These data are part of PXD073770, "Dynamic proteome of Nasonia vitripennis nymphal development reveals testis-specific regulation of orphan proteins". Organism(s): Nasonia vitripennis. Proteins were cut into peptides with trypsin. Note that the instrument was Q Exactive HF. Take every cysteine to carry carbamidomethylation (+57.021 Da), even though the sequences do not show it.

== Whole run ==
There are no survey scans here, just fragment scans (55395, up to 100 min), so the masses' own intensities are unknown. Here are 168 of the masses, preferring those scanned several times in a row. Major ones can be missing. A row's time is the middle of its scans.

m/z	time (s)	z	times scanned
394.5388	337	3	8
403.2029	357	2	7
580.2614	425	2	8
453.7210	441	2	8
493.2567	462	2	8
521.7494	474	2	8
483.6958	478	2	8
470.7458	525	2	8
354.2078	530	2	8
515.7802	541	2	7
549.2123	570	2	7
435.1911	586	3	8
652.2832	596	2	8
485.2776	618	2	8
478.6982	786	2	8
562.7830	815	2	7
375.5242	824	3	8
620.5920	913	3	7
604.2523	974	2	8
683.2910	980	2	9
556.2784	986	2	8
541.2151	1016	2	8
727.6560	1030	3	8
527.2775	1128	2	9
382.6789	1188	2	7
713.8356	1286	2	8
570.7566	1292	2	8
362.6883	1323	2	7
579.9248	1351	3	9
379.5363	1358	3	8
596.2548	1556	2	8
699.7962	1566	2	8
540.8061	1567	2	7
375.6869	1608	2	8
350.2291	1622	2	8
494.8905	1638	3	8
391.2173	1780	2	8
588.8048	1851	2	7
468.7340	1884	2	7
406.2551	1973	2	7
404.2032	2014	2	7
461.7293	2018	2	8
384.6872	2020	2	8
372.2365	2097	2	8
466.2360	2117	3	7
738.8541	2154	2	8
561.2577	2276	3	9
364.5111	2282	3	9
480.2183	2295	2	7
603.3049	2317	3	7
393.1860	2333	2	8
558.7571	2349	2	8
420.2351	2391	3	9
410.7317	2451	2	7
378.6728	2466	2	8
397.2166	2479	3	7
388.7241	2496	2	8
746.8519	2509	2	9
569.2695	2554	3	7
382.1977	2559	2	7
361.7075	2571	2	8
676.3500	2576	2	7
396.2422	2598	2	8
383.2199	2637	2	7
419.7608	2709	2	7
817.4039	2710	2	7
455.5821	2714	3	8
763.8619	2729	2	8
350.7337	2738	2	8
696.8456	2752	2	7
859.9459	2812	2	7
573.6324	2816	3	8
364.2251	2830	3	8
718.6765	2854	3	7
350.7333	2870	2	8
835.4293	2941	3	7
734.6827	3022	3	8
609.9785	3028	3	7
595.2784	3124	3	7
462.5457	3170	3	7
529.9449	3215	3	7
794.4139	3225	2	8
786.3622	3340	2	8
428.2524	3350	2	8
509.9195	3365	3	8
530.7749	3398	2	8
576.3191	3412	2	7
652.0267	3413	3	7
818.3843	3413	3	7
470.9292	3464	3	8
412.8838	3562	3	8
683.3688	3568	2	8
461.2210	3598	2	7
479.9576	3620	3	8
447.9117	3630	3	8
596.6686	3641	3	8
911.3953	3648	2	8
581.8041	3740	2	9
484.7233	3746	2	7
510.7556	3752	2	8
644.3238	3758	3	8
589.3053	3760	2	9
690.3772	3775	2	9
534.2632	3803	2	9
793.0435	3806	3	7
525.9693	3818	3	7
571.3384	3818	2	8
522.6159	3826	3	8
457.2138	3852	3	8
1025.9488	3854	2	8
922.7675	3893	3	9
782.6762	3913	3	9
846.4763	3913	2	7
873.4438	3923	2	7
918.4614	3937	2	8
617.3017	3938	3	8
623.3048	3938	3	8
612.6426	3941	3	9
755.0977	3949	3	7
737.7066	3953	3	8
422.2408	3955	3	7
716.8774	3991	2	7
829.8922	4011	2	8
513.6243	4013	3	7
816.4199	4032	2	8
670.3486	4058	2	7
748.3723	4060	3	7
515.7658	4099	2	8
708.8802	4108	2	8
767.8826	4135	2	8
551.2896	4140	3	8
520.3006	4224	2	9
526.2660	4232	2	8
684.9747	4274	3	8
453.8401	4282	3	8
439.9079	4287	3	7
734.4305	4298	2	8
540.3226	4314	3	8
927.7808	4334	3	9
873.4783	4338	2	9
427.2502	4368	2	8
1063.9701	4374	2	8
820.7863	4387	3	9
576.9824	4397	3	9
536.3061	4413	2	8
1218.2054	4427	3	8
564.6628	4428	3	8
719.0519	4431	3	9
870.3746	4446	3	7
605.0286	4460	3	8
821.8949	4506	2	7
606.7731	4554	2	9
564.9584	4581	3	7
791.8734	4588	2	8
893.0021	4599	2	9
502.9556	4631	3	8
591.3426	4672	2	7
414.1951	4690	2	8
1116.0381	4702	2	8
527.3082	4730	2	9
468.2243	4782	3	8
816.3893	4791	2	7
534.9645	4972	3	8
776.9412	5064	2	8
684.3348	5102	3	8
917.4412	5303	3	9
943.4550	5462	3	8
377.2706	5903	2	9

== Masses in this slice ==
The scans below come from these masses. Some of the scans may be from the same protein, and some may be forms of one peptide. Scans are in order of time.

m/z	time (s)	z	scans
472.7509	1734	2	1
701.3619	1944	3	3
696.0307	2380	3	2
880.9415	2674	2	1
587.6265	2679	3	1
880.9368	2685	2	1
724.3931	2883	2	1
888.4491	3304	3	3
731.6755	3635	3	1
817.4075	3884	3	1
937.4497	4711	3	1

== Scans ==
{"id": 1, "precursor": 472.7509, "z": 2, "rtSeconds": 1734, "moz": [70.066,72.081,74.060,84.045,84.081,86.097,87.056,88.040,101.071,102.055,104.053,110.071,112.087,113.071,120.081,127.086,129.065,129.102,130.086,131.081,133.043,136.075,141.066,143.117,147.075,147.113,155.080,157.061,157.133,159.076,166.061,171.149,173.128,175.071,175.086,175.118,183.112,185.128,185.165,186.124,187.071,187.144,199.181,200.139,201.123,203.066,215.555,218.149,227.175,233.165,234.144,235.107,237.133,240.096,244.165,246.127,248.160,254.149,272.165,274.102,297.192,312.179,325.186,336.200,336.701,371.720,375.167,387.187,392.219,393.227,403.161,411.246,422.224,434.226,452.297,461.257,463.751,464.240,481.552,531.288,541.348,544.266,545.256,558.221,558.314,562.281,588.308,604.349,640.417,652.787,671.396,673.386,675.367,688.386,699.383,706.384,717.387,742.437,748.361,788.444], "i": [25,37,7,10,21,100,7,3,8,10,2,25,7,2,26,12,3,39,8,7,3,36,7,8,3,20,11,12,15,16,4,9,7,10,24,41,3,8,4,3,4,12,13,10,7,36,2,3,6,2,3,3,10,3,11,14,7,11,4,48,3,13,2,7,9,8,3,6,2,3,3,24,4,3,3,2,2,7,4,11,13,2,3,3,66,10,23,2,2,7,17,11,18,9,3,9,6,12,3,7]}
Proposed peptides:
#1 SDALFVHR, probability 99%
Protein: NADH dehydrogenase [ubiquinone] flavoprotein 2, mitochondrial (100115243, A0A7M6UG73)
Identified fragments: 72.081 V immonium, 86.097 L/I immonium, 88.040 D immonium, 110.071 H immonium, 112.087 R-NH3 immonium, 120.081 F immonium, 157.133 internal AL-CO, 159.076 internal DA-CO, 175.071 a2, 175.118 y1, 185.128 internal AL, 187.071 internal DA, 203.066 b2, 237.133 internal VH, 274.102 b3, 312.179 y2, 336.200 y5^2, 371.720 y6^2, 387.187 b4, 411.246 y3, 463.751 precursor-H2O^2, 464.240 precursor-NH3^2, 558.314 y4, 671.396 y5, 742.437 y6

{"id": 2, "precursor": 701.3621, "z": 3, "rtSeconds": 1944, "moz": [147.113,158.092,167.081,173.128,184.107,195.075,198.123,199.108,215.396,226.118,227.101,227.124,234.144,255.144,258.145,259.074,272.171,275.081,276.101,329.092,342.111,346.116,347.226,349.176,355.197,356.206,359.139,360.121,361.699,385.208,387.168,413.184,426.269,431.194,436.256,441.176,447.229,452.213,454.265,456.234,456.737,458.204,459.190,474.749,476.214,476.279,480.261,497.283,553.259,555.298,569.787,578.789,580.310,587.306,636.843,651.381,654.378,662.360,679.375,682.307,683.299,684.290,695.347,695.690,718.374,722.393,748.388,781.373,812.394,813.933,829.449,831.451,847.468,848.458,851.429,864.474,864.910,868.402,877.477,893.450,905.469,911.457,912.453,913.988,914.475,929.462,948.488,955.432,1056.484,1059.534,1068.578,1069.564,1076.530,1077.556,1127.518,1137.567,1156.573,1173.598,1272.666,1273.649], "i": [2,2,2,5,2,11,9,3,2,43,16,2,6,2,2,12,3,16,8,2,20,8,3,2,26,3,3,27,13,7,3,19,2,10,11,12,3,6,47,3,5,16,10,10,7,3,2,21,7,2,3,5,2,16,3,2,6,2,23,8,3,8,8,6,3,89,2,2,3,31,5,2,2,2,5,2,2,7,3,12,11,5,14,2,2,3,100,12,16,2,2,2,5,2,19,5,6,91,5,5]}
Proposed peptides:
#1 QM[Oxidation]TVPEKVPQPEPQPQPR, probability 99%
Protein: Uncharacterized protein (A0A7M7GCM7)
Identified fragments: 158.092 y1-NH3, 198.123 internal PQ-CO, 199.108 internal PE-CO, 226.118 internal PQ, 227.101 internal PE, 255.144 y2-NH3, 258.145 internal EK, 259.074 b2-NH3, 272.171 y2, 276.101 b2, 355.197 internal PEK, 359.139 b3-H2O, 360.121 b3-NH3, 361.699 y6^2, 452.213 internal PQPE, 454.265 internal VPEK, 456.234 b8-H2O^2, 458.204 b4-H2O, 459.190 b4-NH3, 474.749 y8^2, 476.214 b4, 480.261 y4-NH3, 497.283 y4, 578.789 y10-NH3^2, 587.306 y10^2, 636.843 y11^2, 679.375 internal PEKVPQ, 695.347 precursor-H2O^3, 695.690 precursor-NH3^3, 722.393 y6, 812.394 b7-H2O, 813.933 y14^2, 851.429 y7, 905.469 y16-NH3^2, 911.457 b8-H2O, 912.453 b8-NH3, 913.988 y16^2, 929.462 b8, 948.488 y8, 1137.567 b10-NH3, 1156.573 y10-NH3, 1173.598 y10, 1272.666 y11

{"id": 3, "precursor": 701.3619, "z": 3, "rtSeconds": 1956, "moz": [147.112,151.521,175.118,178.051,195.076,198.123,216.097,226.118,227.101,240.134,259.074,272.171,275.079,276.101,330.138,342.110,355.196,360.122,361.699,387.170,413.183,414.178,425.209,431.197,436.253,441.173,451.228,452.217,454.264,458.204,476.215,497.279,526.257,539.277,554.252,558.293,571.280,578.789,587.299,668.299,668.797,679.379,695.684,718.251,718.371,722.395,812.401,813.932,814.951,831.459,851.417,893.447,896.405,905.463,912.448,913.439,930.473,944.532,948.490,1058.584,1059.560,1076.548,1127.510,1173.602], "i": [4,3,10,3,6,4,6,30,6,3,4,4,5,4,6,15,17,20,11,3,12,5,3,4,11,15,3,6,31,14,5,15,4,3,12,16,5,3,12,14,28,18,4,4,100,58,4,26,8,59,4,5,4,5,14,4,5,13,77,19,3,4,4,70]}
The same precursor as scan 2 and at about the same time. Shared peaks include scan 2's y2, y4, y6, y6^2, y8, y10, y10^2 and y14^2.
Proposed peptides:
#1 QM[Oxidation]TVPEKVPQPEPQPQPR, probability 99%
Protein: Uncharacterized protein (A0A7M7GCM7)
Identified fragments: 175.118 y1, 198.123 internal PQ-CO, 226.118 internal PQ, 227.101 internal PE, 259.074 b2-NH3, 272.171 y2, 276.101 b2, 355.196 internal PEK, 360.122 b3-NH3, 361.699 y6^2, 451.228 internal PQPQ, 454.264 internal VPEK, 458.204 b4-H2O, 476.215 b4, 497.279 y4, 578.789 y10-NH3^2, 587.299 y10^2, 679.379 internal PEKVPQ, 695.684 precursor-NH3^3, 722.395 y6, 812.401 b7-H2O, 813.932 y14^2, 905.463 y16-NH3^2, 912.448 b8-NH3, 930.473 y8-H2O, 948.490 y8, 1076.548 y9, 1173.602 y10

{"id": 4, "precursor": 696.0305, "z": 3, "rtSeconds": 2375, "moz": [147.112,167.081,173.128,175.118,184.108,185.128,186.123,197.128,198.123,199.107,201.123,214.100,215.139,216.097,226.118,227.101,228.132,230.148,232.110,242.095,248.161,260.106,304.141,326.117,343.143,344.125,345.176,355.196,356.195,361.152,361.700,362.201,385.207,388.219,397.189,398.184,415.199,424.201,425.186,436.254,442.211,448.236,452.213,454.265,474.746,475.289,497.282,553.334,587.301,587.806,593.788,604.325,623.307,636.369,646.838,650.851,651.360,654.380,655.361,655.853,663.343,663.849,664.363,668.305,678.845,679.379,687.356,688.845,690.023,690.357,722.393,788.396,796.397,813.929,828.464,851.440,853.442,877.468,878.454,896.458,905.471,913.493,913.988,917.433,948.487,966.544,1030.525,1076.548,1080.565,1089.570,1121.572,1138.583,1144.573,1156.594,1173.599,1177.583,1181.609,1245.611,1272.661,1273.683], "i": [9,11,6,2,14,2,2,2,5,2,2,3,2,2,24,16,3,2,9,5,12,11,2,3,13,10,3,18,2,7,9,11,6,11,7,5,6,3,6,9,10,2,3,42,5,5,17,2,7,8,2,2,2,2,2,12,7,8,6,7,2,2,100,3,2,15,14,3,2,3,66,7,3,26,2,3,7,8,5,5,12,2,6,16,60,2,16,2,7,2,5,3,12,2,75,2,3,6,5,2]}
Against scan 3, this peptide measures about 15.99 Da lighter. Recurring here: that scan's y4, y6, y6^2, y8, y9, y10, y10^2 and y14^2. Shifted by that mass: that scan's b2 to 260.106.
Proposed peptides:
#1 QMTVPEKVPQPEPQPQPR, probability 99%
Protein: Uncharacterized protein (A0A7M7GCM7)
Identified fragments: 173.128 internal TV-CO, 175.118 y1, 197.128 internal VP, 198.123 internal PQ-CO, 199.107 internal PE-CO, 201.123 internal TV, 226.118 internal PQ, 227.101 internal PE, 232.110 a2, 242.095 b2-H2O, 260.106 b2, 343.143 b3-H2O, 344.125 b3-NH3, 355.196 internal PEK, 361.152 b3, 361.700 y6^2, 442.211 b4-H2O, 448.236 b8-H2O^2, 452.213 internal PQPE, 454.265 internal VPEK, 474.746 y8^2, 497.282 y4, 587.301 y10^2, 587.806 y10^2+i, 668.305 b6-H2O, 679.379 internal PEKVPQ, 690.023 precursor-H2O^3, 690.357 precursor-NH3^3, 722.393 y6, 796.397 b7-H2O, 813.929 y14^2, 851.440 y7, 896.458 b8-NH3, 905.471 y16-NH3^2, 913.988 y16^2, 948.487 y8, 1076.548 y9, 1121.572 b10-NH3, 1138.583 b10, 1173.599 y10, 1272.661 y11
Apparently also in the isolation window: M[Oxidation]RIELEELNTK, charge 2, m/z 696.36; its peaks: 147.112 y1, 248.161 y2, 304.141 b2, 362.201 y3, 475.289 y4, 604.325 y5, 788.396 b6, 917.433 b7, 1030.525 b8, 1245.611 b10

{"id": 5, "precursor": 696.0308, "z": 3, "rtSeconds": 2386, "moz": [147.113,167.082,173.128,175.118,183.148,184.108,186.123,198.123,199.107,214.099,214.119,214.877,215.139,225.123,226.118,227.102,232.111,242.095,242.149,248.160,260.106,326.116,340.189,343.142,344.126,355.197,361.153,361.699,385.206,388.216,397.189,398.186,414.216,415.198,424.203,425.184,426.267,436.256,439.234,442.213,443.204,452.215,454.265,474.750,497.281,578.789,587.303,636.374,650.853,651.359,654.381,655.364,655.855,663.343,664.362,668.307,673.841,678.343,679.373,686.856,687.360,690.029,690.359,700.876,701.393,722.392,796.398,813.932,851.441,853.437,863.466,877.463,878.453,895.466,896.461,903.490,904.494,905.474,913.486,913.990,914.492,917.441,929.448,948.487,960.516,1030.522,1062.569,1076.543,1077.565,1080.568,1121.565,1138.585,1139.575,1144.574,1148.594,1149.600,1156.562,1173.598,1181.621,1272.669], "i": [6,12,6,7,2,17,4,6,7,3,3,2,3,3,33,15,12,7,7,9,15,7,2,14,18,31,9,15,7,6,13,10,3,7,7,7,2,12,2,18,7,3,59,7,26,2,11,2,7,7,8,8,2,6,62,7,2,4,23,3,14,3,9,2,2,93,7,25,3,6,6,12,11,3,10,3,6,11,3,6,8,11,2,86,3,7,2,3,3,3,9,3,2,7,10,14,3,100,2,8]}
Same precursor as scan 4 and at about the same time. Shared peaks include that scan's y8, y8^2, y9, y10, y10^2, y11, y14^2 and y16^2.
Proposed peptides:
#1 QMTVPEKVPQPEPQPQPR, probability 99%
Protein: Uncharacterized protein (A0A7M7GCM7)
Identified fragments: 175.118 y1, 198.123 internal PQ-CO, 199.107 internal PE-CO, 226.118 internal PQ, 227.102 internal PE, 232.111 a2, 242.095 b2-H2O, 260.106 b2, 343.142 b3-H2O, 344.126 b3-NH3, 355.197 internal PEK, 361.153 b3, 361.699 y6^2, 442.213 b4-H2O, 452.215 internal PQPE, 454.265 internal VPEK, 474.750 y8^2, 497.281 y4, 578.789 y10-NH3^2, 587.303 y10^2, 668.307 b6-H2O, 673.841 b12-H2O^2, 679.373 internal PEKVPQ, 690.029 precursor-H2O^3, 690.359 precursor-NH3^3, 722.392 y6, 796.398 b7-H2O, 813.932 y14^2, 851.441 y7, 863.466 y15^2, 895.466 b8-H2O, 896.461 b8-NH3, 905.474 y16-NH3^2, 913.486 b8, 913.990 y16^2, 914.492 y16^2+i, 948.487 y8, 1076.543 y9, 1121.565 b10-NH3, 1138.585 b10, 1156.562 y10-NH3, 1173.598 y10, 1272.669 y11

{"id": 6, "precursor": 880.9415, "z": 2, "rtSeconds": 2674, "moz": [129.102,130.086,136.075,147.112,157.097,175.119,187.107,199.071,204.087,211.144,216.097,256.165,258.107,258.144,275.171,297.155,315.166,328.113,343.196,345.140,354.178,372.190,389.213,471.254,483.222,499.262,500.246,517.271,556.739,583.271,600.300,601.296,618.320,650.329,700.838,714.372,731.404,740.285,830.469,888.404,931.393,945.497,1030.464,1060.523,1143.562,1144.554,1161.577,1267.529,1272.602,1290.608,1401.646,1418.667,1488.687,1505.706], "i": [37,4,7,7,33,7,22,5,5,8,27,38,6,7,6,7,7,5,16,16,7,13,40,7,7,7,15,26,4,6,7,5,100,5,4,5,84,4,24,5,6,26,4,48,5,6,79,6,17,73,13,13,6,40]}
Proposed peptides:
#1 GVVSQETDDVLTQNQK, probability 90%
Protein: Uncharacterized protein (A0A7M7GCM7)
Identified fragments: 129.102 a2, 130.086 y1-NH3, 147.112 y1, 157.097 b2, 187.107 internal VS, 216.097 internal SQ, 256.165 b3, 258.107 internal QE, 258.144 y2-NH3, 275.171 y2, 297.155 internal VSQ-H2O, 315.166 internal VSQ, 343.196 b4, 345.140 internal SQE, 372.190 y3-NH3, 389.213 y3, 471.254 b5, 499.262 y4-H2O, 500.246 y4-NH3, 517.271 y4, 583.271 b6-NH3, 600.300 b6, 601.296 y5-NH3, 618.320 y5, 700.838 y12-H2O^2, 714.372 y6-NH3, 731.404 y6, 830.469 y7, 931.393 b9, 945.497 y8, 1030.464 b10, 1060.523 y9, 1143.562 b11, 1144.554 y10-NH3, 1161.577 y10, 1272.602 y11-H2O, 1290.608 y11, 1401.646 y12-NH3, 1418.667 y12, 1488.687 y13-NH3, 1505.706 y13

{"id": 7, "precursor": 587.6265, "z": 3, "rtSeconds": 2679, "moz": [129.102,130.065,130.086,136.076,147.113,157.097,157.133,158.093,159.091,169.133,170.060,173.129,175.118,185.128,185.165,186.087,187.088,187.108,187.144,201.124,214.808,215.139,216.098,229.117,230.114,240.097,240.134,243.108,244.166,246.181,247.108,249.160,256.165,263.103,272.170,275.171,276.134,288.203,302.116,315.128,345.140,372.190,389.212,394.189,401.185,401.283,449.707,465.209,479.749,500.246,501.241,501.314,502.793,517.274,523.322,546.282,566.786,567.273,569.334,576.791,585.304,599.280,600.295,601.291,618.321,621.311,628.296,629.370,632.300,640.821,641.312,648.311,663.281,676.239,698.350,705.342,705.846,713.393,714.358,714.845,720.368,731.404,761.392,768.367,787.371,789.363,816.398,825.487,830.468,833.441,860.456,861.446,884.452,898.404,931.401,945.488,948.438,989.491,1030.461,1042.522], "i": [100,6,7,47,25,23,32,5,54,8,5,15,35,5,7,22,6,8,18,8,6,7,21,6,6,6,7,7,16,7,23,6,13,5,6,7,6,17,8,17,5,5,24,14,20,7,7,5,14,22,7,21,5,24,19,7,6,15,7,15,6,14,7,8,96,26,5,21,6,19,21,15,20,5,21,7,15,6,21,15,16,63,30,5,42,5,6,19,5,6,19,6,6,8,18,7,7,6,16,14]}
Same neutral mass as scan 6, at another charge and at about the same time. The peaks in common include that scan's y1, y2, y3, y4, y5, y6, y7 and y8.
Proposed peptides:
#1 GVVSQETDDVLTQNQK, probability 99%
Protein: Uncharacterized protein (A0A7M7GCM7)
Identified fragments: 129.102 a2, 130.086 y1-NH3, 147.113 y1, 157.097 b2, 256.165 b3, 275.171 y2, 345.140 internal SQE, 372.190 y3-NH3, 389.212 y3, 500.246 y4-NH3, 517.274 y4, 600.295 b6, 601.291 y5-NH3, 618.321 y5, 713.393 y6-H2O, 731.404 y6, 830.468 y7, 931.401 b9, 945.488 y8, 1030.461 b10, 1042.522 y9-H2O

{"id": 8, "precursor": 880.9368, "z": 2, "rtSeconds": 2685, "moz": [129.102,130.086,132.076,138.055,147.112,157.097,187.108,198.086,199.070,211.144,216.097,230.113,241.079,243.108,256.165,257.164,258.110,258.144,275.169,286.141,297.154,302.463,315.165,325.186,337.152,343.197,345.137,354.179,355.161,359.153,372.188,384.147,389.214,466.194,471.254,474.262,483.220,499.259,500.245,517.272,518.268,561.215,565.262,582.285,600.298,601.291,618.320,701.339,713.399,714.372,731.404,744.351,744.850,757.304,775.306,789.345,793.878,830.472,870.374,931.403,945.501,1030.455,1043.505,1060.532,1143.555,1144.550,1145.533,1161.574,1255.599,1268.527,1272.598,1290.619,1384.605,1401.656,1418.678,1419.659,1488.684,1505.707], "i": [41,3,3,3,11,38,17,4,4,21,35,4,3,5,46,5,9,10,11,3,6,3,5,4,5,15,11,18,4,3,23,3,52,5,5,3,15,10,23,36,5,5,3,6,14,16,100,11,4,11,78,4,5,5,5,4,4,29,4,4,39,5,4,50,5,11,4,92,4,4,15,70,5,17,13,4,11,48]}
Same neutral mass as scan 7, in a different charge state and at about the same time. Shared peaks include scan 7's y1, y2, y3, y4, y5, y6, y7 and y8.
Proposed peptides:
#1 GVVSQETDDVLTQNQK, probability 99%
Protein: Uncharacterized protein (A0A7M7GCM7)
Identified fragments: 129.102 a2, 130.086 y1-NH3, 147.112 y1, 157.097 b2, 187.108 internal VS, 198.086 internal SQ-H2O, 216.097 internal SQ, 230.113 internal TQ, 243.108 internal QN, 256.165 b3, 258.110 internal QE, 258.144 y2-NH3, 275.169 y2, 297.154 internal VSQ-H2O, 315.165 internal VSQ, 325.186 b4-H2O, 343.197 b4, 345.137 internal SQE, 359.153 internal QET, 372.188 y3-NH3, 389.214 y3, 471.254 b5, 499.259 y4-H2O, 500.245 y4-NH3, 517.272 y4, 582.285 b6-H2O, 600.298 b6, 601.291 y5-NH3, 618.320 y5, 701.339 b7, 713.399 y6-H2O, 714.372 y6-NH3, 731.404 y6, 744.351 y13-H2O^2, 744.850 y13-NH3^2, 793.878 y14-H2O^2, 830.472 y7, 931.403 b9, 945.501 y8, 1043.505 y9-NH3, 1060.532 y9, 1143.555 b11, 1144.550 y10-NH3, 1161.574 y10, 1272.598 y11-H2O, 1290.619 y11, 1401.656 y12-NH3, 1418.678 y12, 1488.684 y13-NH3, 1505.707 y13

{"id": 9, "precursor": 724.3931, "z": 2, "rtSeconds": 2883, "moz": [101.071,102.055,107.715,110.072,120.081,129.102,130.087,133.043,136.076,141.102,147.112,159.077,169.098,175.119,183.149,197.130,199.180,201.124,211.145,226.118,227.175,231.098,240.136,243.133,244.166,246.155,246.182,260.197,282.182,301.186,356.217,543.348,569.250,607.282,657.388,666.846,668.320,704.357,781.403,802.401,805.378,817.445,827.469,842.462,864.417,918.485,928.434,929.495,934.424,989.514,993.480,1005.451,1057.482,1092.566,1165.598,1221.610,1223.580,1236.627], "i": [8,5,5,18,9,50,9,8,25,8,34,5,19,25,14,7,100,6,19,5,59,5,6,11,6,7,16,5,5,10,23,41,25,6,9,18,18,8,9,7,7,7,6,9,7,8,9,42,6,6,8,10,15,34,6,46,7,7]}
Proposed peptides:
#1 IIEYSNANPSLVK, probability 99%
Protein: Uncharacterized protein (100118179, A0A7M7G8H8)
Identified fragments: 102.055 E immonium, 129.102 y1-H2O, 130.087 y1-NH3, 136.076 Y immonium, 147.112 y1, 199.180 a2, 201.124 internal SL, 227.175 b2, 243.133 internal IE, 246.182 y2, 356.217 b3, 543.348 y5, 657.388 y6, 842.462 y8, 929.495 y9, 1092.566 y10, 1221.610 y11

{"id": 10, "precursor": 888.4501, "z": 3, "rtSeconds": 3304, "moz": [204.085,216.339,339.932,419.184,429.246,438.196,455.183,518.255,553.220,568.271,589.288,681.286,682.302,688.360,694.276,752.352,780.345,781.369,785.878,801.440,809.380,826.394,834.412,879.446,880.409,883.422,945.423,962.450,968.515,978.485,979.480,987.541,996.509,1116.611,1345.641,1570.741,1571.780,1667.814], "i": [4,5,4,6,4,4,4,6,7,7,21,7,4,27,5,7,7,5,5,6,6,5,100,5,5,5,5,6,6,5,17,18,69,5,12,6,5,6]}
Proposed peptides:
#1 SKVNPQDNIPPQDDQVSIVAVEDR, probability 90%
Protein: Uncharacterized protein (A0A7M7GCM7)
Identified fragments: 419.184 y3, 429.246 b4, 438.196 internal PPQD, 455.183 internal NPQD, 518.255 y4, 553.220 internal PPQDD, 568.271 internal PQDNI, 589.288 y5, 688.360 y6, 752.352 b7-NH3, 785.878 y14^2, 801.440 y7, 834.412 y15^2, 883.422 b8, 968.515 a9, 978.485 b9-H2O, 979.480 b9-NH3, 987.541 y9, 996.509 b9, 1345.641 y12, 1570.741 y14, 1667.814 y15

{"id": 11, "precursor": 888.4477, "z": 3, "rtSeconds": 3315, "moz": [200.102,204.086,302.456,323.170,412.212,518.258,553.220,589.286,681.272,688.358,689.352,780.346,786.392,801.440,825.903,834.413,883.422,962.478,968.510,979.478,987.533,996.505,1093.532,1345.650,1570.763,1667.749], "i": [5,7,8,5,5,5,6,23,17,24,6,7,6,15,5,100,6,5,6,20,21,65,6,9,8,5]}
The same precursor as scan 10 and at about the same time. Recurring here: scan 10's y4, y5, y6, y7, y9, y12, y14 and y15^2.
Proposed peptides:
#1 SKVNPQDNIPPQDDQVSIVAVEDR, probability 90%
Protein: Uncharacterized protein (A0A7M7GCM7)
Identified fragments: 323.170 internal PPQ, 412.212 b4-NH3, 518.258 y4, 553.220 internal PPQDD, 589.286 y5, 688.358 y6, 801.440 y7, 825.903 y15-NH3^2, 834.413 y15^2, 883.422 b8, 968.510 a9, 979.478 b9-NH3, 987.533 y9, 996.505 b9, 1345.650 y12, 1570.763 y14

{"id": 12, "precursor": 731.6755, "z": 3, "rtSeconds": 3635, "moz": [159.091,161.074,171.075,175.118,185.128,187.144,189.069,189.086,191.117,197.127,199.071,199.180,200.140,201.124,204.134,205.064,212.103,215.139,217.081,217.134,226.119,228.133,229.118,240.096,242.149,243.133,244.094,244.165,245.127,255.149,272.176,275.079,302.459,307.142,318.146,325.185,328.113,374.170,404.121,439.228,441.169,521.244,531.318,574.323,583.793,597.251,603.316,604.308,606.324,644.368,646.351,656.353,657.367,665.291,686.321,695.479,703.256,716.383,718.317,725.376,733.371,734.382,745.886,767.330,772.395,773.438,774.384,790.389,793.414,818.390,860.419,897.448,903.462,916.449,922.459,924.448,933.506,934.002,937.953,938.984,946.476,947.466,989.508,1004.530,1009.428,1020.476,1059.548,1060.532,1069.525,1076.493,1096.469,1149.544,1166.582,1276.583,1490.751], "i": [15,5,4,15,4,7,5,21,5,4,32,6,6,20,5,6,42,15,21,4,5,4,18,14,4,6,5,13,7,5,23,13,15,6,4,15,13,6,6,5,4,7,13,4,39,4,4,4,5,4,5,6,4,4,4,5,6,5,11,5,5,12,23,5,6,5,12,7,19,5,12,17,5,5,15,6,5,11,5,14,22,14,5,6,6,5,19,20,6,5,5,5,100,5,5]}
Proposed peptides:
#1 DTEQDNPNIPFEFDAANKK, probability 99%
Protein: NADH dehydrogenase [ubiquinone] flavoprotein 2, mitochondrial (100115243, A0A7M6UG73)
Identified fragments: 189.086 a2, 199.071 b2-H2O, 217.081 b2, 325.185 internal PNI, 328.113 b3-H2O, 374.170 internal PFE, 439.228 internal NPNI, 441.169 internal DNPN, 531.318 y5, 583.793 y10^2, 646.351 y6, 703.256 b6, 745.886 y13^2, 793.414 y7, 860.419 y15^2, 922.459 y8, 924.448 y16^2, 1009.428 b9-H2O, 1069.525 y9, 1149.544 y10-NH3, 1166.582 y10, 1490.751 y13

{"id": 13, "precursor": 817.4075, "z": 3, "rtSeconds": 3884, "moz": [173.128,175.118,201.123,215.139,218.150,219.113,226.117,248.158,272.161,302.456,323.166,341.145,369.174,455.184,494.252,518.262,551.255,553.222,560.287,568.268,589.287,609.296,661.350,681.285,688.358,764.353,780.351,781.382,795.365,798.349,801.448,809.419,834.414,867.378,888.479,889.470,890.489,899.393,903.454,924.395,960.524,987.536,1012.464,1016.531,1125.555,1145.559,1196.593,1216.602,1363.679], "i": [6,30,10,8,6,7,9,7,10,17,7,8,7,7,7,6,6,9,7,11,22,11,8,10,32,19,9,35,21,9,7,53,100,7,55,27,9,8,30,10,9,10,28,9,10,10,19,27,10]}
Proposed peptides:
#1 VNPQDNIPPQDDQVSIVAVEDR via the M+2 peak, probability 90%
Protein: Uncharacterized protein (A0A7M7GCM7)
Identified fragments: 175.118 y1, 341.145 internal PQD, 455.184 internal NPQD, 518.262 y4, 553.222 internal PPQDD, 568.268 internal PQDNI, 589.287 y5, 681.285 internal PPQDDQ, 688.358 y6, 764.353 b7-NH3, 781.382 b7, 801.448 y7, 834.414 y15^2, 888.479 y8, 987.536 y9

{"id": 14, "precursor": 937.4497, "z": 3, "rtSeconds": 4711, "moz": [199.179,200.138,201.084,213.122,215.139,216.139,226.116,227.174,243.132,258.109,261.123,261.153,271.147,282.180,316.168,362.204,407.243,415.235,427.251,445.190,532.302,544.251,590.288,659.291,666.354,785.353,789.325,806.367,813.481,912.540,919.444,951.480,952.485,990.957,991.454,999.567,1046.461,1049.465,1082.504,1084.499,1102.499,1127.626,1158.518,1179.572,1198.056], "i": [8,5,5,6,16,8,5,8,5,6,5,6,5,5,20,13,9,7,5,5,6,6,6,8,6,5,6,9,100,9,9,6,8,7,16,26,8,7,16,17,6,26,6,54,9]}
Proposed peptides: no reliable match

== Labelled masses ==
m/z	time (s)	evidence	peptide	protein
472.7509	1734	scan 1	SDALFVHR	NADH dehydrogenase [ubiquinone] flavoprotein 2, mitochondrial (A0A7M6UG73)
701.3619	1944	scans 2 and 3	QM[Oxidation]TVPEKVPQPEPQPQPR	Uncharacterized protein (A0A7M7GCM7)
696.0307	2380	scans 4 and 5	QMTVPEKVPQPEPQPQPR	Uncharacterized protein (A0A7M7GCM7)
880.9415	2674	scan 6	GVVSQETDDVLTQNQK	Uncharacterized protein (A0A7M7GCM7)
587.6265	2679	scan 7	GVVSQETDDVLTQNQK	Uncharacterized protein (A0A7M7GCM7)
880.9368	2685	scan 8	GVVSQETDDVLTQNQK	Uncharacterized protein (A0A7M7GCM7)
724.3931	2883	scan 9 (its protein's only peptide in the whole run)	IIEYSNANPSLVK	Uncharacterized protein (A0A7M7G8H8) (rests on one peptide)
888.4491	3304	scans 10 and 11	SKVNPQDNIPPQDDQVSIVAVEDR	Uncharacterized protein (A0A7M7GCM7)
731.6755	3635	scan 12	DTEQDNPNIPFEFDAANKK	NADH dehydrogenase [ubiquinone] flavoprotein 2, mitochondrial (A0A7M6UG73)
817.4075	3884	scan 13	VNPQDNIPPQDDQVSIVAVEDR via the M+2 peak	Uncharacterized protein (A0A7M7GCM7)
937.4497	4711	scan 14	unassigned	-

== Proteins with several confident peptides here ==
- Scans 1 and 12: 2 peptides of NADH dehydrogenase [ubiquinone] flavoprotein 2, mitochondrial (100115243, A0A7M6UG73). These scans cover residues 28-54 of its 243 residues.
- Scans 2, 3, 4, 5, 6, 7, 8, 10, 11 and 13: 4 peptides of Uncharacterized protein (A0A7M7GCM7). These scans cover residues 92-109, 138-161 and 177-192 of its 245 residues.